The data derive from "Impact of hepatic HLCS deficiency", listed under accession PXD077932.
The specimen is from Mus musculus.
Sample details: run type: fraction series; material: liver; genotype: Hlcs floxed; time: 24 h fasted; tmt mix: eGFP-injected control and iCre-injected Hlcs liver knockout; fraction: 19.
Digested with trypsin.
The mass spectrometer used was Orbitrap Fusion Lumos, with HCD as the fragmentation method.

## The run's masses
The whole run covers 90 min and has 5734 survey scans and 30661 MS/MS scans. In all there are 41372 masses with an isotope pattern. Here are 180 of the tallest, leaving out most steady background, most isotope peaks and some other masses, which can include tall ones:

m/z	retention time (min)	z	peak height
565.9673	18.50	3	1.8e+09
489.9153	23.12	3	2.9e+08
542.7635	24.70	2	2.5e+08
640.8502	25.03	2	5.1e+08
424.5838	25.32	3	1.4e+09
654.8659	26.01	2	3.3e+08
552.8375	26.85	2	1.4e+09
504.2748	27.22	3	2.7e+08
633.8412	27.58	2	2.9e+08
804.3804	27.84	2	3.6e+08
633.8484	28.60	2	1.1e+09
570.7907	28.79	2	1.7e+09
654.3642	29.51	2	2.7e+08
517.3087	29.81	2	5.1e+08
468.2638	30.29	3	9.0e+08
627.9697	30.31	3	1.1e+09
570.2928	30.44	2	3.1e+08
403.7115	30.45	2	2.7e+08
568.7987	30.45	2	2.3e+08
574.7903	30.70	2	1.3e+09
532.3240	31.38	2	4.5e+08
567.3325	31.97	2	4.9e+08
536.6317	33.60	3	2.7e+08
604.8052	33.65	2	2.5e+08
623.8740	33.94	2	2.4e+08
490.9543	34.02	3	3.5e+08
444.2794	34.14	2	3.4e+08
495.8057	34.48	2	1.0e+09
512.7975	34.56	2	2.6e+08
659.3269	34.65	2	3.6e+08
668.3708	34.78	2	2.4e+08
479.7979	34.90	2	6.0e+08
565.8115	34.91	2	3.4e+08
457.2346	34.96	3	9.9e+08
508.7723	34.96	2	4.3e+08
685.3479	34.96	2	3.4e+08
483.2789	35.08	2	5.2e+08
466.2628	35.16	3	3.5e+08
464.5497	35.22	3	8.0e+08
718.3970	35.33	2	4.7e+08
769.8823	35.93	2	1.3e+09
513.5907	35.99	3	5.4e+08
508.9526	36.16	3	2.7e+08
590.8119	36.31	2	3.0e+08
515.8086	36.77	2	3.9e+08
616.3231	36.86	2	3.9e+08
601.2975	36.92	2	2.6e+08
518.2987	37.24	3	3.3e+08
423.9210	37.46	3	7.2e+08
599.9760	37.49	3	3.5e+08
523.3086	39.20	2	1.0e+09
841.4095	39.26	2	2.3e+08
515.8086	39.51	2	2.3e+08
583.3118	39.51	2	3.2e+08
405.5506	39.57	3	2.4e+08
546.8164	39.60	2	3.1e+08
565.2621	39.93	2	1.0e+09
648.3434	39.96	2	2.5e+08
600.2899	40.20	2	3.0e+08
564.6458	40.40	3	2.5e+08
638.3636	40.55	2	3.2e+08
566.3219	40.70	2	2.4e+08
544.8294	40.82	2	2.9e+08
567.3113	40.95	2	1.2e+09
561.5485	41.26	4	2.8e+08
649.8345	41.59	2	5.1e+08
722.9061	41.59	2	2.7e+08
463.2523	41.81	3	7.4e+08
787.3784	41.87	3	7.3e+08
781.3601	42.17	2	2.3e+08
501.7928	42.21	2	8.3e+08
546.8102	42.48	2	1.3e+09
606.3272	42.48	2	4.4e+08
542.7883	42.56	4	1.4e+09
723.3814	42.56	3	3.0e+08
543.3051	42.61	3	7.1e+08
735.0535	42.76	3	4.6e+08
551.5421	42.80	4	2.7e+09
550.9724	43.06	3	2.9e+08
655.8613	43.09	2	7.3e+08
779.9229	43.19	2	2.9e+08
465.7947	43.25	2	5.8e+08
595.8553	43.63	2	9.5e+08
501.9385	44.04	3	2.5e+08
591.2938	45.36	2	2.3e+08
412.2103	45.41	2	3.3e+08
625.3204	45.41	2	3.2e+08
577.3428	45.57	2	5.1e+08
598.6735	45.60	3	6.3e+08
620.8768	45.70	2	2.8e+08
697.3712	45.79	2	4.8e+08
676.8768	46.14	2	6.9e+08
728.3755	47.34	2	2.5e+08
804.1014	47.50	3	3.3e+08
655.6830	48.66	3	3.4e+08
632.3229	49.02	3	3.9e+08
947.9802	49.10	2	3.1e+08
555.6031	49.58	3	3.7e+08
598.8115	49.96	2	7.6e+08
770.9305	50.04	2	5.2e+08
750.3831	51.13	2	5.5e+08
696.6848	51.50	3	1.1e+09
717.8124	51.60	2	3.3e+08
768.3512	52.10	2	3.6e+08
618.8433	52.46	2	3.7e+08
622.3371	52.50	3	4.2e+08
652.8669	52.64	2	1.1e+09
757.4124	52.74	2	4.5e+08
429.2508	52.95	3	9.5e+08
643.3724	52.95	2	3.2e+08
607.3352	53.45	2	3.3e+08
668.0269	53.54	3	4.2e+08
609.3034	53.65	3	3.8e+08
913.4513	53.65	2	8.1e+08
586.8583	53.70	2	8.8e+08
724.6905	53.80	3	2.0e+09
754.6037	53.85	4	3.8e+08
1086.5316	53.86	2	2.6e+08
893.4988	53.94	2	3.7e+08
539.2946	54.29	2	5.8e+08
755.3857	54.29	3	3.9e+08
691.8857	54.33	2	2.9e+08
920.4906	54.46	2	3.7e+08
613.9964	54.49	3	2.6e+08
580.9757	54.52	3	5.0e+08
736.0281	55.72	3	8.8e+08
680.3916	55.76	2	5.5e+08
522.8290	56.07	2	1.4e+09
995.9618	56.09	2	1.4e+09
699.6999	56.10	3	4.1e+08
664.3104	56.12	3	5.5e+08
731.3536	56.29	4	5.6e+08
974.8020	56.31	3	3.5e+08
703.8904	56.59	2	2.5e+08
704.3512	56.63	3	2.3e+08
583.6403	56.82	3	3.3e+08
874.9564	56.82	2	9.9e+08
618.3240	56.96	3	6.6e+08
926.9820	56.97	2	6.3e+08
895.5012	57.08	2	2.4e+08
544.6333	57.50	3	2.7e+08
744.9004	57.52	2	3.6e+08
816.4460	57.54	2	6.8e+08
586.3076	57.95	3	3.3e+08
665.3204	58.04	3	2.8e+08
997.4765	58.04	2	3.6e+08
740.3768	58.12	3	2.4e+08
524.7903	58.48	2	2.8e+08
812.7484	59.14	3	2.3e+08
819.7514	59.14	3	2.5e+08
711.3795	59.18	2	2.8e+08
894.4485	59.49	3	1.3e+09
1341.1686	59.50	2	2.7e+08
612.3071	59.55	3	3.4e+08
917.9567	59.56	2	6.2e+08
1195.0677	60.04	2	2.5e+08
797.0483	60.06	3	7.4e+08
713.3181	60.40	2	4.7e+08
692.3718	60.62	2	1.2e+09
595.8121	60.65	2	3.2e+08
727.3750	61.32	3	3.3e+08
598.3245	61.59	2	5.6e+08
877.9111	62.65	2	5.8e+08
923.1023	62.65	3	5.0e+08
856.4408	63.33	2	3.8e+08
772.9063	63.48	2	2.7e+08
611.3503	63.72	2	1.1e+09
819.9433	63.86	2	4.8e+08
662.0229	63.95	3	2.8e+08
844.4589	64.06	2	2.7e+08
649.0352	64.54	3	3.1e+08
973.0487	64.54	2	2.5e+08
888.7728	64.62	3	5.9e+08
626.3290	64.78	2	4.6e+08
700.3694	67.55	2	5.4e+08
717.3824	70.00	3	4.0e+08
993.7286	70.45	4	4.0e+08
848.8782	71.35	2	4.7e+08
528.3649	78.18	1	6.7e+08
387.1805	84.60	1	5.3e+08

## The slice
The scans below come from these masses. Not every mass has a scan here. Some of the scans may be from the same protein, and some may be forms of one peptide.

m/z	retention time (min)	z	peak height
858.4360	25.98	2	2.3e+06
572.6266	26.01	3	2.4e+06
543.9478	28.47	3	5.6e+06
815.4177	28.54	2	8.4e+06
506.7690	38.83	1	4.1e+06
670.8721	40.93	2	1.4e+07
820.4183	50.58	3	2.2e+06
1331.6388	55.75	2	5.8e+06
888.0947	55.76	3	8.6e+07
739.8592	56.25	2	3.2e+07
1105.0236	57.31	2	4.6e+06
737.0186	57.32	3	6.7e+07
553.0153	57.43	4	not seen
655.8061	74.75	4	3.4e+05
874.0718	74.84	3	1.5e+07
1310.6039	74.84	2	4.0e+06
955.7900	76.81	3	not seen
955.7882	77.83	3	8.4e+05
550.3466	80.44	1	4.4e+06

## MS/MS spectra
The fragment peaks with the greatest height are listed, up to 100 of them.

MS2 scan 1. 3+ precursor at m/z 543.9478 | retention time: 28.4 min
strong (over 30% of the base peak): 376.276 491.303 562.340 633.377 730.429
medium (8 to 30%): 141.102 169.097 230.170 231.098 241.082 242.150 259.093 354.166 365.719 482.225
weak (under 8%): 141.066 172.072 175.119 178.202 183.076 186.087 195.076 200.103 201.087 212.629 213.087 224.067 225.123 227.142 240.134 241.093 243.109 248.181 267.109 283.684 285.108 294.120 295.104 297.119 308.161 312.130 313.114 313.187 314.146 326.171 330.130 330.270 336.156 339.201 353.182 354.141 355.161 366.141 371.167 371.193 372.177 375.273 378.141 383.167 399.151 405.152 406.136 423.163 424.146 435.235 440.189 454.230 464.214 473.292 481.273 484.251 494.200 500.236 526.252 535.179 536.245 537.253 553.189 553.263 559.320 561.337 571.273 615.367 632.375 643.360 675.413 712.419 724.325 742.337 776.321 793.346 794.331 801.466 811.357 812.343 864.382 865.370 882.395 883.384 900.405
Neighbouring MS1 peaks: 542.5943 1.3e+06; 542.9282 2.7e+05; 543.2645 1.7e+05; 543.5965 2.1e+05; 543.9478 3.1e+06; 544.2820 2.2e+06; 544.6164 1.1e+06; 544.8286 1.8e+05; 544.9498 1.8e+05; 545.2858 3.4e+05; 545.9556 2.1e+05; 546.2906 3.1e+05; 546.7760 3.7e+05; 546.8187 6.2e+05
Sequence: EELQANGSAPAADK[TMT6plex]
Reliability: 99%
Also possible: n/a
Fragment ions: int(AP-CO) = 141.102 | int(AP) = 169.097 | int(NG) = 172.072 | int(AN) = 186.087 | int(QA) = 200.103 | cleaved tag = 230.170 | a2 = 231.098 | int(APA) = 240.134 | b2-H2O = 241.082 | int(LQ) = 242.150 | int(ANG) = 243.109 | b2 = 259.093 | int(LQA) = 313.187 | int(QAN) = 314.146 | int(ELQ-H2O) = 353.182 | b3-H2O = 354.166 | int(PAAD) = 355.161 | y5++ = 365.719 | int(QANG) = 371.167 | int(ELQ) = 371.193 | b3 = 372.177 | y1 = 376.276 | y2-H2O = 473.292 | b4-H2O = 482.225 | y2 = 491.303 | b4 = 500.236 | b5-H2O = 553.263 | y3 = 562.340 | b5 = 571.273 | y4-H2O = 615.367 | y4 = 633.377 | y5-H2O = 712.419 | b7-H2O = 724.325 | y5 = 730.429 | b7 = 742.337 | y6 = 801.466 | b8-H2O = 811.357 | b8-NH3 = 812.343 | b9-H2O = 882.395 | b9-NH3 = 883.384 | b9 = 900.405

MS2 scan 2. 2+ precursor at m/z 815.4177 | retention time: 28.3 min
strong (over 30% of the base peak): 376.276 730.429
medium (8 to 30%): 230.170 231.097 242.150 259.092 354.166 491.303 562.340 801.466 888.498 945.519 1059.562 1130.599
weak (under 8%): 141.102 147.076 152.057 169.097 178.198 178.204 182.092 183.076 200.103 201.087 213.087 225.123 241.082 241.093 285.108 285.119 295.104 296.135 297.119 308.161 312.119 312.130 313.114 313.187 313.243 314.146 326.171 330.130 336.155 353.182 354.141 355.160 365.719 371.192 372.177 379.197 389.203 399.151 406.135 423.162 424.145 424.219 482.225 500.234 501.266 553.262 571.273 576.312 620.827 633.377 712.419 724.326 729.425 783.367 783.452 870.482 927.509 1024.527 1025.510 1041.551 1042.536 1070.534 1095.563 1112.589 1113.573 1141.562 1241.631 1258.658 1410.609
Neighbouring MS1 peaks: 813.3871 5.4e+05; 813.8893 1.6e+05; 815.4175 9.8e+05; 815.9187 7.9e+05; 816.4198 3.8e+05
Same neutral mass as scan 1, in a different charge state and at about the same time. Recurring here: scan 1's b4, b5, y1, y2, y3, y4, y5 and y6.
Sequence: EELQANGSAPAADK[TMT6plex]
Reliability: 99%
Also possible: n/a
Fragment ions: int(AP-CO) = 141.102 | int(AP) = 169.097 | int(QA) = 200.103 | cleaved tag = 230.170 | a2 = 231.097 | b2-H2O = 241.082 | int(LQ) = 242.150 | b2 = 259.092 | int(LQA) = 313.187 | int(QAN) = 314.146 | int(ELQ-H2O) = 353.182 | b3-H2O = 354.166 | int(PAAD) = 355.160 | int(ELQ) = 371.192 | b3 = 372.177 | y1 = 376.276 | b4-H2O = 482.225 | y2 = 491.303 | b4 = 500.234 | b5-H2O = 553.262 | y3 = 562.340 | b5 = 571.273 | y11-H2O++ = 620.827 | y4 = 633.377 | y5-H2O = 712.419 | b7-H2O = 724.326 | y5 = 730.429 | y6-H2O = 783.452 | y6 = 801.466 | y7-H2O = 870.482 | y7 = 888.498 | y8-H2O = 927.509 | y8 = 945.519 | y9-H2O = 1041.551 | y9-NH3 = 1042.536 | y9 = 1059.562 | y10-H2O = 1112.589 | y10-NH3 = 1113.573 | y10 = 1130.599 | y11-NH3 = 1241.631 | y11 = 1258.658

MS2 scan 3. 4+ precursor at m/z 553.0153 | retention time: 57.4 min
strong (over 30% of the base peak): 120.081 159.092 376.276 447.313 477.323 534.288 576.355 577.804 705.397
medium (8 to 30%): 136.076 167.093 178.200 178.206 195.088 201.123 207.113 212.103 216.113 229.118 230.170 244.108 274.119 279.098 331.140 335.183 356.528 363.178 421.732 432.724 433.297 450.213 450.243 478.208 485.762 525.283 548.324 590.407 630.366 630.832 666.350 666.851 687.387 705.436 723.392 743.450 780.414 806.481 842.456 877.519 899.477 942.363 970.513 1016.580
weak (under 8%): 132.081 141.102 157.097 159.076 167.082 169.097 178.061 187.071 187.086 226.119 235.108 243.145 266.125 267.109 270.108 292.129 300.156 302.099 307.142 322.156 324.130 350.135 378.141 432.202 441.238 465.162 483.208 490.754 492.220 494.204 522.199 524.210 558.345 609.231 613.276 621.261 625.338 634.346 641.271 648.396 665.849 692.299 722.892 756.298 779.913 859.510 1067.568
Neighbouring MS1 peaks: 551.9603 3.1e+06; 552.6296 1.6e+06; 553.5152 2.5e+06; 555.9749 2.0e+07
Sequence: FSGWYDADLSPAGHEEAK[TMT6plex]
Reliability: 99%
Also possible: n/a
Fragment ions: Imm-F = 120.081 | Imm-Y = 136.076 | int(PA-CO) = 141.102 | int(DA-CO) = 159.076 | Imm-W = 159.092 | int(GH-CO) = 167.093 | int(PA) = 169.097 | int(DA) = 187.071 | int(GH) = 195.088 | int(LS) = 201.123 | a2 = 207.113 | int(GW-CO) = 216.113 | int(PAG) = 226.119 | int(DL) = 229.118 | cleaved tag = 230.170 | b2 = 235.108 | int(GW) = 244.108 | int(AGH) = 266.125 | int(HE) = 267.109 | b3-H2O = 274.119 | int(YD) = 279.098 | b3 = 292.129 | int(ADL) = 300.156 | int(DAD) = 302.099 | int(GHE) = 324.130 | int(SGW) = 331.140 | int(YDA) = 350.135 | y8+++ = 356.528 | int(PAGH) = 363.178 | y1 = 376.276 | y5++ = 421.732 | y6-H2O++ = 441.238 | y2 = 447.313 | a4 = 450.213 | y6++ = 450.243 | int(YDAD) = 465.162 | b4 = 478.208 | y7++ = 485.762 | int(PAGHE) = 492.220 | int(SGWY) = 494.204 | int(GWYD) = 522.199 | y8-H2O++ = 525.283 | y8++ = 534.288 | y3-H2O = 558.345 | y3 = 576.355 | y9++ = 577.804 | a5 = 613.276 | int(PAGHEE) = 621.261 | y10-H2O++ = 625.338 | y10++ = 634.346 | b5 = 641.271 | y4-H2O = 687.387 | y4 = 705.397 | b6 = 756.298 | y5 = 842.456 | y6 = 899.477 | b8 = 942.363 | y7 = 970.513 | y8 = 1067.568

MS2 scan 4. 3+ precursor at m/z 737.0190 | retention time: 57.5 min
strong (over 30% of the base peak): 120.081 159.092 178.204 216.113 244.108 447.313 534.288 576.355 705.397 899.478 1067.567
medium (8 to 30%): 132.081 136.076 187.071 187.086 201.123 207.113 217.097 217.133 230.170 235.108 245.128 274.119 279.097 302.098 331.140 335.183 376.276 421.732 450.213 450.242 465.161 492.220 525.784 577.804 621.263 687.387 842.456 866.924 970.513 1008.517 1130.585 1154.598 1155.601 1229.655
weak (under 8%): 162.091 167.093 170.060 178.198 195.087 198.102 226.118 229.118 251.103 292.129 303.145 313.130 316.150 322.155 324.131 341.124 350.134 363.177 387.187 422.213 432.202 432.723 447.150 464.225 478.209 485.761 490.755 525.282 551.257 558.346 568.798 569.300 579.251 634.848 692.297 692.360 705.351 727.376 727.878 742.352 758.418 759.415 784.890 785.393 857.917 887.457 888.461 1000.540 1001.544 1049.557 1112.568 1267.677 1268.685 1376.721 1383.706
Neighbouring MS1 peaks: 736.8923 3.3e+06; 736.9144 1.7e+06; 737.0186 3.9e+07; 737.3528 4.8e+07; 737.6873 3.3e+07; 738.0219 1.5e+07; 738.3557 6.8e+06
Same neutral mass as scan 3, at another charge and at about the same time. The peaks in common include scan 3's y5++, y6, y6++, y7, y7++, y8, y8++ and y9++.
Sequence: FSGWYDADLSPAGHEEAK[TMT6plex]
Reliability: 99%
Also possible: n/a
Fragment ions: Imm-F = 120.081 | Imm-Y = 136.076 | Imm-W = 159.092 | int(GH-CO) = 167.093 | int(DA) = 187.071 | int(GH) = 195.087 | int(LS) = 201.123 | a2 = 207.113 | int(GW-CO) = 216.113 | b2-H2O = 217.097 | int(PAG) = 226.118 | int(DL) = 229.118 | cleaved tag = 230.170 | b2 = 235.108 | int(GW) = 244.108 | int(YD-CO) = 251.103 | b3-H2O = 274.119 | int(YD) = 279.097 | b3 = 292.129 | int(DAD) = 302.098 | int(SGW-H2O) = 313.130 | int(DLS) = 316.150 | int(GHE) = 324.131 | int(SGW) = 331.140 | int(YDA) = 350.134 | int(PAGH) = 363.177 | y1 = 376.276 | int(ADLS) = 387.187 | y5++ = 421.732 | y2 = 447.313 | a4 = 450.213 | y6++ = 450.242 | int(YDAD) = 465.161 | b4 = 478.209 | y7++ = 485.761 | int(PAGHE) = 492.220 | y8-H2O++ = 525.282 | y8++ = 534.288 | y3-H2O = 558.346 | y9-H2O++ = 568.798 | y9-H2O++ isotope = 569.300 | y3 = 576.355 | y9++ = 577.804 | int(PAGHEE) = 621.263 | y4-H2O = 687.387 | y4 = 705.397 | y12++ = 727.376 | y12++ isotope = 727.878 | y13++ = 784.890 | y13++ isotope = 785.393 | y5 = 842.456 | y14-NH3++ = 857.917 | y6 = 899.478 | y7 = 970.513 | y8-H2O = 1049.557 | y8 = 1067.567 | y9 = 1154.598 | y9 isotope = 1155.601 | y10 = 1267.677 | y10 isotope = 1268.685

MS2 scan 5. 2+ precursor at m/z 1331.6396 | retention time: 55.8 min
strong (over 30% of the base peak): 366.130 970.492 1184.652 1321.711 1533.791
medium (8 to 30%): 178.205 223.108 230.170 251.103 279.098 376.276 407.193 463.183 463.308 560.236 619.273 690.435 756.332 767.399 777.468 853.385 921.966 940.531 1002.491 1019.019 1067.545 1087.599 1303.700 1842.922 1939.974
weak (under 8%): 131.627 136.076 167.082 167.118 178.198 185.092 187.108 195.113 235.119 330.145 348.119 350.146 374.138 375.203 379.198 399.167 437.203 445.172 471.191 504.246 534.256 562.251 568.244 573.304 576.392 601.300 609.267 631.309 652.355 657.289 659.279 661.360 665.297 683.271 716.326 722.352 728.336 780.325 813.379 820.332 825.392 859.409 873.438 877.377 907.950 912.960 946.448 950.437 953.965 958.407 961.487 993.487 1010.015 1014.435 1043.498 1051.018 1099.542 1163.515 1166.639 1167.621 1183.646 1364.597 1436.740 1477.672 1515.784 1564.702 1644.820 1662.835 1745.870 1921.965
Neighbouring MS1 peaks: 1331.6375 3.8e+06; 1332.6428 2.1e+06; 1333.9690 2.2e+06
Sequence: SYDVPPPPM[Oxidation]EPDHPFYSNISK[TMT6plex]
Reliability: 98%
Also possible: n/a
Fragment ions: Imm-Y = 136.076 | int(PP-CO) = 167.118 | int(PP) = 195.113 | a2 = 223.108 | cleaved tag = 230.170 | int(HP) = 235.119 | b2 = 251.103 | int(YD) = 279.098 | b3-H2O = 348.119 | int(PDH) = 350.146 | b3 = 366.130 | int(PM[Oxidation]E) = 374.138 | y1 = 376.276 | y2 = 463.308 | int(PPM[Oxidation]E) = 471.191 | a5 = 534.256 | b5 = 562.251 | int(PPPM[Oxidation]E) = 568.244 | y3 = 576.392 | int(PFYSN) = 609.267 | int(PPPPM[Oxidation]E) = 665.297 | int(PPM[Oxidation]EPD) = 683.271 | y4 = 690.435 | int(PFYSNI) = 722.352 | y11++ = 767.399 | y5 = 777.468 | y14-CH4SO++ = 921.966 | y6 = 940.531 | y14++ = 953.965 | y15-CH4SO++ = 970.492 | y15-H2O++ = 993.487 | y15++ = 1002.491 | y16-CH4SO++ = 1019.019 | y16++ = 1051.018 | y17-CH4SO++ = 1067.545 | y7 = 1087.599 | y17++ = 1099.542 | y8-H2O = 1166.639 | y8-NH3 = 1167.621 | y8 = 1184.652 | y9-H2O = 1303.700 | y9 = 1321.711 | y10 = 1436.740 | y11-H2O = 1515.784 | y11 = 1533.791 | y12-H2O = 1644.820 | y12 = 1662.835 | y13-CH4SO = 1745.870 | y14-CH4SO = 1842.922 | y15-CH4SO = 1939.974

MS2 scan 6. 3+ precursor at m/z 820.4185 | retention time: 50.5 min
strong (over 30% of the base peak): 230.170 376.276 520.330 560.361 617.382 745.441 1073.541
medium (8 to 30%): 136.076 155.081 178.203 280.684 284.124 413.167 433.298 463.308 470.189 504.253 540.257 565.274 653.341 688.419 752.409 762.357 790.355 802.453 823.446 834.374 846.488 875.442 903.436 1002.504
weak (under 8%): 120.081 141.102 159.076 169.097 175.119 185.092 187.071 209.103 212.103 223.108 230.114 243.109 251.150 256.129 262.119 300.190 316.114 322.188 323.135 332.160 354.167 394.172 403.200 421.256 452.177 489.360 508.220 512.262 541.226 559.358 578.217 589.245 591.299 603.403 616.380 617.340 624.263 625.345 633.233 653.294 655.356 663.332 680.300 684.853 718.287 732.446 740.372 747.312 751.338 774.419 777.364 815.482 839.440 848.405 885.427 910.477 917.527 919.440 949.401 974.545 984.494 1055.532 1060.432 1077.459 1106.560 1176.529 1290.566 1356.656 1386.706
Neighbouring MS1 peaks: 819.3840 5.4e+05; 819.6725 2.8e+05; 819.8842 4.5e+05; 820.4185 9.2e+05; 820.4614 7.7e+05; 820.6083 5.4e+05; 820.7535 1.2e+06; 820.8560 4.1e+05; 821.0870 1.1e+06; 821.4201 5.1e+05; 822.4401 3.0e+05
Sequence: YSPAYAHLVAPGEEGATGAGPSK[TMT6plex]
Reliability: 99%
Also possible: n/a
Fragment ions: Imm-Y = 136.076 | int(PA-CO) = 141.102 | int(PG) = 155.081 | int(TG) = 159.076 | int(PA) = 169.097 | int(SP) = 185.092 | int(GE) = 187.071 | int(AH) = 209.103 | int(GAT-H2O) = 212.103 | a2 = 223.108 | int(GAT) = 230.114 | cleaved tag = 230.170 | int(HL) = 251.150 | int(SPA) = 256.129 | y3++ = 280.684 | int(PGE) = 284.124 | y4-H2O++ = 300.190 | int(GEE) = 316.114 | int(AHL) = 322.188 | int(PAY) = 332.160 | y1 = 376.276 | int(PAYA) = 403.200 | int(PGEE) = 413.167 | int(AHLV) = 421.256 | y2 = 463.308 | int(PGEEG) = 470.189 | int(PAYAH) = 540.257 | int(PGEEGA) = 541.226 | y3 = 560.361 | y4 = 617.382 | b6 = 653.294 | int(PAYAHL) = 653.341 | y13-H2O++ = 684.853 | y5 = 688.419 | y6 = 745.441 | a7 = 762.357 | b7 = 790.355 | y7 = 846.488 | a8 = 875.442 | b8-H2O = 885.427 | b8 = 903.436 | y8 = 917.527 | y9 = 974.545 | b9-H2O = 984.494 | b9 = 1002.504 | b10-H2O = 1055.532 | b10 = 1073.541 | b13 = 1356.656 | y13 = 1386.706

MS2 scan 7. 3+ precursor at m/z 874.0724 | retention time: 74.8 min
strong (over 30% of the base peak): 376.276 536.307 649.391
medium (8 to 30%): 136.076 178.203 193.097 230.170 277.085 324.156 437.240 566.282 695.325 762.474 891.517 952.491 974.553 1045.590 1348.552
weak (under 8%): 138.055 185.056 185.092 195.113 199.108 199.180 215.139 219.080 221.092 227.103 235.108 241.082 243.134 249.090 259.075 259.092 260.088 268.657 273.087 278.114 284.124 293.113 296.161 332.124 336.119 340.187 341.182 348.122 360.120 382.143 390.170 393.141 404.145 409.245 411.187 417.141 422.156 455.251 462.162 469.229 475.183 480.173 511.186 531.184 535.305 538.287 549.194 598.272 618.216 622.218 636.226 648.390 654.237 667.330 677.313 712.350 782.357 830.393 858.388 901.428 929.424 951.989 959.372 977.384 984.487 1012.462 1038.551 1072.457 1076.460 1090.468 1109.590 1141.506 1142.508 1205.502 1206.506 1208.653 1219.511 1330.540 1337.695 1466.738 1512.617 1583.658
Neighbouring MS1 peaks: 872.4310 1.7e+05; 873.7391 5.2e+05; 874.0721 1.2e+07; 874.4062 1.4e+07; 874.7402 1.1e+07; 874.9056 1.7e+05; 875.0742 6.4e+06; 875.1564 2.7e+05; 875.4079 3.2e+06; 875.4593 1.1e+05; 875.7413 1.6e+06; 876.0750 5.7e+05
Sequence: GYGDSSSPPEIEEYAM[Oxidation]ELLC[Carbamidomethyl]K[TMT6plex]
Reliability: 99%
Also possible: n/a
Fragment ions: Imm-Y = 136.076 | int(SP) = 185.092 | a2 = 193.097 | int(PP) = 195.113 | int(PE-CO) = 199.108 | int(EI-CO) = 215.139 | int(AM[Oxidation]) = 219.080 | b2 = 221.092 | int(PE) = 227.103 | cleaved tag = 230.170 | int(YA) = 235.108 | int(EE-H2O) = 241.082 | int(EI) = 243.134 | int(M[Oxidation]E-CO) = 249.090 | int(M[Oxidation]E-H2O) = 259.075 | int(EE) = 259.092 | int(GDS) = 260.088 | y2++ = 268.657 | int(M[Oxidation]E) = 277.085 | b3 = 278.114 | int(EY) = 293.113 | int(PPE) = 324.156 | int(YGD) = 336.119 | int(PEI) = 340.187 | int(AM[Oxidation]E) = 348.122 | y1 = 376.276 | int(YAM[Oxidation]) = 382.143 | int(M[Oxidation]EL) = 390.170 | b4 = 393.141 | int(EEY-H2O) = 404.145 | int(SPPE) = 411.187 | int(EEY) = 422.156 | int(PPEI) = 437.240 | b5-H2O = 462.162 | int(PEIE) = 469.229 | b5 = 480.173 | int(EYAM[Oxidation]) = 511.186 | y2 = 536.307 | b6-H2O = 549.194 | int(PPEIE) = 566.282 | int(PEIEE) = 598.272 | b7-H2O = 636.226 | y3 = 649.391 | b7 = 654.237 | int(PPEIEE) = 695.325 | y4 = 762.474 | y5 = 891.517 | b10-H2O = 959.372 | y6-CH4SO = 974.553 | b10 = 977.384 | y6 = 1038.551 | y7-CH4SO = 1045.590 | b11-H2O = 1072.457 | b11 = 1090.468 | y7 = 1109.590 | y8-CH4SO = 1208.653 | b12 = 1219.511 | b13-H2O = 1330.540 | y9-CH4SO = 1337.695 | b13 = 1348.552 | y10-CH4SO = 1466.738

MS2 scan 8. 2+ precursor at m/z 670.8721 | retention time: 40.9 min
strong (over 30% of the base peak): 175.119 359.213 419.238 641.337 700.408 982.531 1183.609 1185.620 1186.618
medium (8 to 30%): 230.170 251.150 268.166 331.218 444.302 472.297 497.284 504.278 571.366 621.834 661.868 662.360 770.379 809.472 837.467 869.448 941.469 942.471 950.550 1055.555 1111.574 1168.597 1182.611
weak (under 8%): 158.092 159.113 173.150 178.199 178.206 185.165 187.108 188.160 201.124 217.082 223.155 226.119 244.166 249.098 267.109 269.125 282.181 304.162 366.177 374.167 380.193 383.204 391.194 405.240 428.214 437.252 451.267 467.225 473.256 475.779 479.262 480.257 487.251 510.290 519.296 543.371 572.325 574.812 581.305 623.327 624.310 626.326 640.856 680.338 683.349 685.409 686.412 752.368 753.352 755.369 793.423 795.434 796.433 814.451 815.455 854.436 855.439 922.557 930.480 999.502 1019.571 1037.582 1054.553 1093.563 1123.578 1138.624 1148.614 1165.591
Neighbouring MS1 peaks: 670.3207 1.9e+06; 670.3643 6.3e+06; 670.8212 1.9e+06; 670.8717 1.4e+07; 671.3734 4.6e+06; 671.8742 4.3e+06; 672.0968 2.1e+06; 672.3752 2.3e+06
Sequence: [TMT6plex]-EIVEHLSER
Reliability: 99%
Also possible: n/a
Fragment ions: y1-NH3 = 158.092 | y1 = 175.119 | int(LS) = 201.124 | int(SE) = 217.082 | int(HL-CO) = 223.155 | cleaved tag = 230.170 | int(EH-H2O) = 249.098 | int(HL) = 251.150 | int(EH) = 267.109 | y2 = 304.162 | a1 = 331.218 | b1 = 359.213 | int(VEH) = 366.177 | y3-NH3 = 374.167 | int(EHL) = 380.193 | y3 = 391.194 | b5++ = 419.238 | a2 = 444.302 | int(EHLS) = 467.225 | b2 = 472.297 | b6++ = 475.779 | int(IVEH) = 479.262 | y4-NH3 = 487.251 | y4 = 504.278 | b7-H2O++ = 510.290 | b7++ = 519.296 | a3 = 543.371 | b3 = 571.366 | b8-H2O++ = 574.812 | y5-H2O = 623.327 | y5-NH3 = 624.310 | y5 = 641.337 | p-H2O++ = 661.868 | p-NH3++ = 662.360 | b4 = 700.408 | y6-H2O = 752.368 | y6-NH3 = 753.352 | y6 = 770.379 | a5 = 809.472 | b5 = 837.467 | y7 = 869.448 | a6 = 922.557 | b6 = 950.550 | y8 = 982.531 | b7-H2O = 1019.571 | b7 = 1037.582 | b8-H2O = 1148.614

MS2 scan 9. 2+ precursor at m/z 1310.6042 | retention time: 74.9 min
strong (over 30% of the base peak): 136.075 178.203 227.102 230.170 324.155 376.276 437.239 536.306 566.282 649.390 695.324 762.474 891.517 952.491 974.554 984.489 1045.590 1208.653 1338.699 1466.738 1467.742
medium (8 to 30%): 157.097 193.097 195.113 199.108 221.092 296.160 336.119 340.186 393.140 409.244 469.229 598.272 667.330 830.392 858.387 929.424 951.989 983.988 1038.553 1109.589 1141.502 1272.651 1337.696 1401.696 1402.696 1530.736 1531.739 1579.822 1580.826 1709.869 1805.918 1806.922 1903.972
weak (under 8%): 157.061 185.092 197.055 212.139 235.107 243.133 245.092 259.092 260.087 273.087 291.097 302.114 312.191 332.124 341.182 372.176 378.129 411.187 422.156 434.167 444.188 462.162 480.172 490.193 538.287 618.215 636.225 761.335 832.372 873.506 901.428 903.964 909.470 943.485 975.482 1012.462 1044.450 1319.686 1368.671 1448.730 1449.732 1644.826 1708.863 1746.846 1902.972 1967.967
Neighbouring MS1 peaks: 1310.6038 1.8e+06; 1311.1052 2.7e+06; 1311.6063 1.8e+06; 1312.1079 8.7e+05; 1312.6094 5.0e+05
The same neutral mass as scan 7, in a different charge state and at about the same time. Shared peaks include scan 7's b5, y1, y2, y3, y4, y5, y6 and y7.
Sequence: GYGDSSSPPEIEEYAM[Oxidation]ELLC[Carbamidomethyl]K[TMT6plex]
Reliability: 99%
Also possible: n/a
Fragment ions: Imm-Y = 136.075 | a2 = 193.097 | b2 = 221.092 | cleaved tag = 230.170 | int(GDS) = 260.087 | int(PPE) = 324.155 | int(YGD) = 336.119 | int(PEI) = 340.186 | int(EIE) = 372.176 | y1 = 376.276 | b4 = 393.140 | int(SPPE) = 411.187 | int(EEY) = 422.156 | int(PPEI) = 437.239 | b5-H2O = 462.162 | int(PEIE) = 469.229 | b5 = 480.172 | y2 = 536.306 | int(PPEIE) = 566.282 | int(PEIEE) = 598.272 | b7-H2O = 636.225 | y3 = 649.390 | int(PPEIEE) = 695.324 | int(PEIEEY) = 761.335 | y4 = 762.474 | y5-H2O = 873.506 | y5 = 891.517 | y14-CH4SO++ = 951.989 | y6-CH4SO = 974.554 | y14-NH3++ = 975.482 | y14++ = 983.988 | y6 = 1038.553 | y7-CH4SO = 1045.590 | y7 = 1109.589 | y8-CH4SO = 1208.653 | y8 = 1272.651 | y9-CH4SO = 1337.696 | y9-CH4SO isotope = 1338.699 | y9 = 1401.696 | y9 isotope = 1402.696 | y10-CH4SO = 1466.738 | y10-CH4SO isotope = 1467.742 | y10 = 1530.736 | y10 isotope = 1531.739 | y11-CH4SO = 1579.822 | y11-CH4SO isotope = 1580.826 | y12-CH4SO = 1708.863 | y12-CH4SO isotope = 1709.869 | y13-CH4SO = 1805.918 | y14-CH4SO = 1902.972

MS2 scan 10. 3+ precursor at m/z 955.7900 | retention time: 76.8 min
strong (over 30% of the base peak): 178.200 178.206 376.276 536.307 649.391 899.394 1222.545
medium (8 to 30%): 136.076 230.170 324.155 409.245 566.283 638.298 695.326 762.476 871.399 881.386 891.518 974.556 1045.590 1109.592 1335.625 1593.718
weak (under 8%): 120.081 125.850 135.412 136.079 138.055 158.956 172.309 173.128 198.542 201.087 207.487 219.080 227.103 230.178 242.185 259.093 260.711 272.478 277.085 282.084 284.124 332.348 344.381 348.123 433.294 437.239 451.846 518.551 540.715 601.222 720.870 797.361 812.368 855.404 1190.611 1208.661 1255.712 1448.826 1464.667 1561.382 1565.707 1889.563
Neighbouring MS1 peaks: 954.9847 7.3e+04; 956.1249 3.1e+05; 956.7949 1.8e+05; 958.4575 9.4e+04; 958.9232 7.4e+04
Sequence: no reliable match

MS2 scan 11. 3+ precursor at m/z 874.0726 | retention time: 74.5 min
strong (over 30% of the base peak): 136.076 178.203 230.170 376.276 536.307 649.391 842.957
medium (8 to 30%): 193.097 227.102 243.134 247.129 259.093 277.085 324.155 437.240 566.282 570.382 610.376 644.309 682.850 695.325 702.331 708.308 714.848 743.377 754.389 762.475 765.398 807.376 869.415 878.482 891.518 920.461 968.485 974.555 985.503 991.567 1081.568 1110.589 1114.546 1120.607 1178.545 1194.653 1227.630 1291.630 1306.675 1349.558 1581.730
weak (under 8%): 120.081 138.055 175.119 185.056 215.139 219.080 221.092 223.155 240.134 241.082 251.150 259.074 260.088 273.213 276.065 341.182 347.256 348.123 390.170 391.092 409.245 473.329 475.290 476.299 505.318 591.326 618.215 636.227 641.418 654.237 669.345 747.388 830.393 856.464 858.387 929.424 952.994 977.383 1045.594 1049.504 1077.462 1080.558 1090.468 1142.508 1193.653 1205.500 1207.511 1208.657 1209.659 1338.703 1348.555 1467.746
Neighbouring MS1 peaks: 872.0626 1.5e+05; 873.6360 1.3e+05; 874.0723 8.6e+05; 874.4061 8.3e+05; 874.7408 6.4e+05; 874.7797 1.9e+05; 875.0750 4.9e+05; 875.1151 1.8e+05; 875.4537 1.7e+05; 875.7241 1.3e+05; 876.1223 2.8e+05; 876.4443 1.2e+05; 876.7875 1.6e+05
The same precursor as scan 7 and at about the same time. Recurring here: that scan's b10, b11, b13, y1, y2, y3, y4 and y5.
Sequence: GYGDSSSPPEIEEYAM[Oxidation]ELLC[Carbamidomethyl]K[TMT6plex]
Reliability: 99%
Also possible: n/a
Fragment ions: Imm-Y = 136.076 | a2 = 193.097 | b2 = 221.092 | cleaved tag = 230.170 | int(GDS) = 260.088 | int(PPE) = 324.155 | int(AM[Oxidation]E) = 348.123 | y1 = 376.276 | int(M[Oxidation]EL) = 390.170 | int(PPEI) = 437.240 | y2 = 536.307 | int(PPEIE) = 566.282 | b7-H2O = 636.227 | y3 = 649.391 | b7 = 654.237 | int(PPEIEE) = 695.325 | y4 = 762.475 | y5 = 891.518 | y6-CH4SO = 974.555 | b10 = 977.383 | y7-CH4SO = 1045.594 | b11 = 1090.468 | y17++ = 1114.546 | y8-CH4SO = 1208.657 | y8-CH4SO isotope = 1209.659 | b13 = 1348.555 | b13 isotope = 1349.558

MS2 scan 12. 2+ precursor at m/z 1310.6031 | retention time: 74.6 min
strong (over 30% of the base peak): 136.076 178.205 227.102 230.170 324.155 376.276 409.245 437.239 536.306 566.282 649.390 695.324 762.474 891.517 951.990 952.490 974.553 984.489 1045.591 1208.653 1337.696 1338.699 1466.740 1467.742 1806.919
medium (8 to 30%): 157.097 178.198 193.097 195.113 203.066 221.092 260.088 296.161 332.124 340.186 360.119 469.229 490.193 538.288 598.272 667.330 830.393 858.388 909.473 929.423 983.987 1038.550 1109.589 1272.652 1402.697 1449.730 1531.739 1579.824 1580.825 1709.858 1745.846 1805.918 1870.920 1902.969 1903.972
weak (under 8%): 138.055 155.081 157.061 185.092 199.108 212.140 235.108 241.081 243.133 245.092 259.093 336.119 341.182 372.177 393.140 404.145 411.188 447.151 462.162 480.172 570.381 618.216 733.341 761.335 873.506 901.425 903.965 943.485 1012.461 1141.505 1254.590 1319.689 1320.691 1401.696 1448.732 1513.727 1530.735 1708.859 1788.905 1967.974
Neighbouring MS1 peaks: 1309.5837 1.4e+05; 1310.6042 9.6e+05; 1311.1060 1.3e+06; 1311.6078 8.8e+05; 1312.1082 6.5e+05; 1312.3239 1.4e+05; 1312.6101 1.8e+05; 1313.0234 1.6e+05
Same precursor as scan 9 and at about the same time. Recurring here: that scan's y4, y5, y6, y7, y8, y9, y10 and y14++.
Sequence: GYGDSSSPPEIEEYAM[Oxidation]ELLC[Carbamidomethyl]K[TMT6plex]
Reliability: 99%
Also possible: n/a
Fragment ions: Imm-Y = 136.076 | a2 = 193.097 | b2 = 221.092 | cleaved tag = 230.170 | int(GDS) = 260.088 | int(PPE) = 324.155 | int(YGD) = 336.119 | int(PEI) = 340.186 | int(EIE) = 372.177 | y1 = 376.276 | b4 = 393.140 | int(SPPE) = 411.188 | int(PPEI) = 437.239 | b5-H2O = 462.162 | int(PEIE) = 469.229 | b5 = 480.172 | y2 = 536.306 | int(PPEIE) = 566.282 | int(PEIEE) = 598.272 | y3 = 649.390 | int(PPEIEE) = 695.324 | int(PEIEEY) = 761.335 | y4 = 762.474 | y5-H2O = 873.506 | y5 = 891.517 | y14-CH4SO++ = 951.990 | y6-CH4SO = 974.553 | y14++ = 983.987 | y6 = 1038.550 | y7-CH4SO = 1045.591 | y7 = 1109.589 | y8-CH4SO = 1208.653 | y8 = 1272.652 | y9-CH4SO = 1337.696 | y9-CH4SO isotope = 1338.699 | y9 = 1401.696 | y9 isotope = 1402.697 | y10-CH4SO = 1466.740 | y10-CH4SO isotope = 1467.742 | y10 = 1530.735 | y11-CH4SO = 1579.824 | y11-CH4SO isotope = 1580.825 | y12-CH4SO = 1708.859 | y12-CH4SO isotope = 1709.858 | y13-CH4SO = 1805.918 | y14-CH4SO = 1902.969 | y14-CH4SO isotope = 1903.972

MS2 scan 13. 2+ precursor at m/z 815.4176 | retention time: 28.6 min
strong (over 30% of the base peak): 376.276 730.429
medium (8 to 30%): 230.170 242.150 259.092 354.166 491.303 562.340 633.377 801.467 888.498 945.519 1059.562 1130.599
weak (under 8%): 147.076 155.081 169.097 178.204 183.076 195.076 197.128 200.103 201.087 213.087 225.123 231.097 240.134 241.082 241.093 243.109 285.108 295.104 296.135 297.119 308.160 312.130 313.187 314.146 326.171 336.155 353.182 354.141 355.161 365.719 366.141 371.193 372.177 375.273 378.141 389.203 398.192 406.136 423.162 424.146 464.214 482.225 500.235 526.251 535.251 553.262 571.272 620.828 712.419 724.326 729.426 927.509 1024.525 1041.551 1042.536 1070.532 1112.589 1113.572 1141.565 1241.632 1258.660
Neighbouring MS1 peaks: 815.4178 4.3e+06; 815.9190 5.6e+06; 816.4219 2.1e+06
Same precursor as scan 2 and at about the same time. The peaks in common include that scan's y4, y5, y6, y7, y8, y9, y10 and y11.
Sequence: EELQANGSAPAADK[TMT6plex]
Reliability: 99%
Also possible: n/a
Fragment ions: int(AP) = 169.097 | int(QA) = 200.103 | cleaved tag = 230.170 | a2 = 231.097 | int(APA) = 240.134 | b2-H2O = 241.082 | int(LQ) = 242.150 | int(ANG) = 243.109 | b2 = 259.092 | int(LQA) = 313.187 | int(QAN) = 314.146 | int(ELQ-H2O) = 353.182 | b3-H2O = 354.166 | int(PAAD) = 355.161 | int(ELQ) = 371.193 | b3 = 372.177 | y1 = 376.276 | b4-H2O = 482.225 | y2 = 491.303 | b4 = 500.235 | b5-H2O = 553.262 | y3 = 562.340 | b5 = 571.272 | y11-H2O++ = 620.828 | y4 = 633.377 | y5-H2O = 712.419 | b7-H2O = 724.326 | y5 = 730.429 | y6 = 801.467 | y7 = 888.498 | y8-H2O = 927.509 | y8 = 945.519 | y9-H2O = 1041.551 | y9-NH3 = 1042.536 | y9 = 1059.562 | y10-H2O = 1112.589 | y10-NH3 = 1113.572 | y10 = 1130.599 | y11-NH3 = 1241.632 | y11 = 1258.660

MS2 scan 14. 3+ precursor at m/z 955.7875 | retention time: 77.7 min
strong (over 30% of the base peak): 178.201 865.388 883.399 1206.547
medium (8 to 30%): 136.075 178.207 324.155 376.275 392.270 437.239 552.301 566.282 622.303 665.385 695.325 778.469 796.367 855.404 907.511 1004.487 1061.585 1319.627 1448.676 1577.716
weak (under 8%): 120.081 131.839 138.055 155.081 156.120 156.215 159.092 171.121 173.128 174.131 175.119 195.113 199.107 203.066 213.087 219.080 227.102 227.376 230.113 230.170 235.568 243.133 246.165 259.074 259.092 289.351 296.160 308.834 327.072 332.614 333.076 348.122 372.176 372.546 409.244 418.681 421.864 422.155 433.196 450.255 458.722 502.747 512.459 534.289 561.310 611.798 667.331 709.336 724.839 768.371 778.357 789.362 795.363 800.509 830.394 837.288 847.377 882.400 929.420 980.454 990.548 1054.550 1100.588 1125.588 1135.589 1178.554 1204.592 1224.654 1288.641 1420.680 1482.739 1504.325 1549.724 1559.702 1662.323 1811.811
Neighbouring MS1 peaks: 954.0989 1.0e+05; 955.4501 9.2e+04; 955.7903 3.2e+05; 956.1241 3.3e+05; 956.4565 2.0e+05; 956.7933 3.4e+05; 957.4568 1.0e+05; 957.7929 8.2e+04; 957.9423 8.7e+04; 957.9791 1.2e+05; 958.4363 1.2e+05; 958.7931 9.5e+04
Sequence: [TMT6plex]-GYGDSSSPPEIEEYAM[Dioxidation]ELLC[Carbamidomethyl]K[TMT6plex]
Reliability: 85%
Also possible: anything else (prob. 15%)
Fragment ions: Imm-Y = 136.075 | cleaved tag = 230.170 | int(PPE) = 324.155 | int(EIE) = 372.176 | y1 = 376.275 | int(EEY) = 422.155 | int(PPEI) = 437.239 | b2 = 450.255 | int(PPEIE) = 566.282 | b4 = 622.303 | int(PPEIEE) = 695.325 | b5 = 709.336 | a6 = 768.371 | b6-H2O = 778.357 | b6 = 796.367 | a7 = 855.404 | b7-H2O = 865.388 | b7 = 883.399 | b8 = 980.454 | y6 = 1054.550 | y7 = 1125.588 | a10 = 1178.554 | b10 = 1206.547 | y8 = 1288.641 | b11 = 1319.627 | a12 = 1420.680 | b12 = 1448.676 | a13 = 1549.724 | b13-H2O = 1559.702 | b13 = 1577.716 | b15 = 1811.811

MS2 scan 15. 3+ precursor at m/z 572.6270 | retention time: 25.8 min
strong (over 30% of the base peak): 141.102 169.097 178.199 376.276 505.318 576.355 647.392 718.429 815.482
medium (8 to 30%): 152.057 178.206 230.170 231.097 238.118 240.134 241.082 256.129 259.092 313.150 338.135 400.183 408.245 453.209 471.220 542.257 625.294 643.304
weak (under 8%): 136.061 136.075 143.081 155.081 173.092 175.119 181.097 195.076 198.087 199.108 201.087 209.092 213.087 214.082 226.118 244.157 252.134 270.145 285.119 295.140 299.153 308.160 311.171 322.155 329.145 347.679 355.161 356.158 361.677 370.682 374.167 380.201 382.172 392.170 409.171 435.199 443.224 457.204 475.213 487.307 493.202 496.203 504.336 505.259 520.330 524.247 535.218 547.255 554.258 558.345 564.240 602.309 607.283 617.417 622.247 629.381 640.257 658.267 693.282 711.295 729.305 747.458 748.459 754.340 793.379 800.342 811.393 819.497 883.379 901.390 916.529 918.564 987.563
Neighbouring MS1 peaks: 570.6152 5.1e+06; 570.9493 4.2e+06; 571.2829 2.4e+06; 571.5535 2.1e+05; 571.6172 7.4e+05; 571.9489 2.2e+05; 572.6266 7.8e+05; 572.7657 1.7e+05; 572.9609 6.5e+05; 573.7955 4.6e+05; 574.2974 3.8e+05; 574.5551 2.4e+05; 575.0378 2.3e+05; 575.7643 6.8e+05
Sequence: EEPASGSAATPAAAEK[TMT6plex]
Reliability: 99%
Also possible: n/a
Fragment ions: int(PA-CO) = 141.102 | int(AA) = 143.081 | int(AT-H2O) = 155.081 | int(PA) = 169.097 | int(AT) = 173.092 | int(TP-H2O) = 181.097 | int(TP) = 199.108 | int(AE) = 201.087 | cleaved tag = 230.170 | a2 = 231.097 | int(PAS-H2O) = 238.118 | int(PAA) = 240.134 | b2-H2O = 241.082 | y2-H2O++ = 244.157 | int(ATP-H2O) = 252.134 | int(PAS) = 256.129 | b2 = 259.092 | int(ATP) = 270.145 | int(PAAA) = 311.171 | int(PASG) = 313.150 | b3-H2O = 338.135 | y1 = 376.276 | int(PASGS) = 400.183 | y6++ = 408.245 | b4-H2O = 409.171 | int(PASGSA) = 471.220 | y2-H2O = 487.307 | b5-H2O = 496.203 | y2 = 505.318 | y3-H2O = 558.345 | y3 = 576.355 | y4-H2O = 629.381 | b7-H2O = 640.257 | y4 = 647.392 | b7 = 658.267 | b8-H2O = 711.295 | y5 = 718.429 | b8 = 729.305 | b9 = 800.342 | y6 = 815.482 | b10-H2O = 883.379 | b10 = 901.390 | y7 = 916.529 | y8 = 987.563

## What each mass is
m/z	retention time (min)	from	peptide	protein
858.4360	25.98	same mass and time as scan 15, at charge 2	EEPASGSAATPAAAEK[TMT6plex]	Marcks
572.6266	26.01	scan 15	EEPASGSAATPAAAEK[TMT6plex]	Marcks
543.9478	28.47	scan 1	EELQANGSAPAADK[TMT6plex]	Marcks
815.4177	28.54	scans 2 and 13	EELQANGSAPAADK[TMT6plex]	Marcks
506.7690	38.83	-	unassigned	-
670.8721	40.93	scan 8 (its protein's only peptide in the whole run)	[TMT6plex]-EIVEHLSER	Ugt1a6 (rests on one peptide)
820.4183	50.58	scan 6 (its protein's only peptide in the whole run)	YSPAYAHLVAPGEEGATGAGPSK[TMT6plex]	Pex5 (rests on one peptide)
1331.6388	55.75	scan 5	SYDVPPPPM[Oxidation]EPDHPFYSNISK[TMT6plex]	Pgam1
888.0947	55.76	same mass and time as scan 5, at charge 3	SYDVPPPPM[Oxidation]EPDHPFYSNISK[TMT6plex]	Pgam1
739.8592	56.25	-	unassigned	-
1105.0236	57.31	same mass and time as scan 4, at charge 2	FSGWYDADLSPAGHEEAK[TMT6plex]	Pgam1
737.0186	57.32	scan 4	FSGWYDADLSPAGHEEAK[TMT6plex]	Pgam1
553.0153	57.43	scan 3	FSGWYDADLSPAGHEEAK[TMT6plex]	Pgam1
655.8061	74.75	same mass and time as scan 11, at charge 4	GYGDSSSPPEIEEYAM[Oxidation]ELLC[Carbamidomethyl]K[TMT6plex]	Ephx2
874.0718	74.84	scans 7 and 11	GYGDSSSPPEIEEYAM[Oxidation]ELLC[Carbamidomethyl]K[TMT6plex]	Ephx2
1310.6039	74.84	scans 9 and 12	GYGDSSSPPEIEEYAM[Oxidation]ELLC[Carbamidomethyl]K[TMT6plex]	Ephx2
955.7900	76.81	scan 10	unassigned	-
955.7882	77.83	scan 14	[TMT6plex]-GYGDSSSPPEIEEYAM[Dioxidation]ELLC[Carbamidomethyl]K[TMT6plex]	Ephx2
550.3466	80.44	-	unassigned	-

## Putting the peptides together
- Scans 1, 2, 13 and 15: 2 peptides of Myristoylated alanine-rich C-kinase substrate (Marcks, P26645). These scans cover residues 56-85 of its 309 residues.
- Scans 3, 4 and 5: 2 peptides of Phosphoglycerate mutase 1 (Pgam1, Q9DBJ1). These scans cover residues 22-39 and 118-138 of its 254 residues.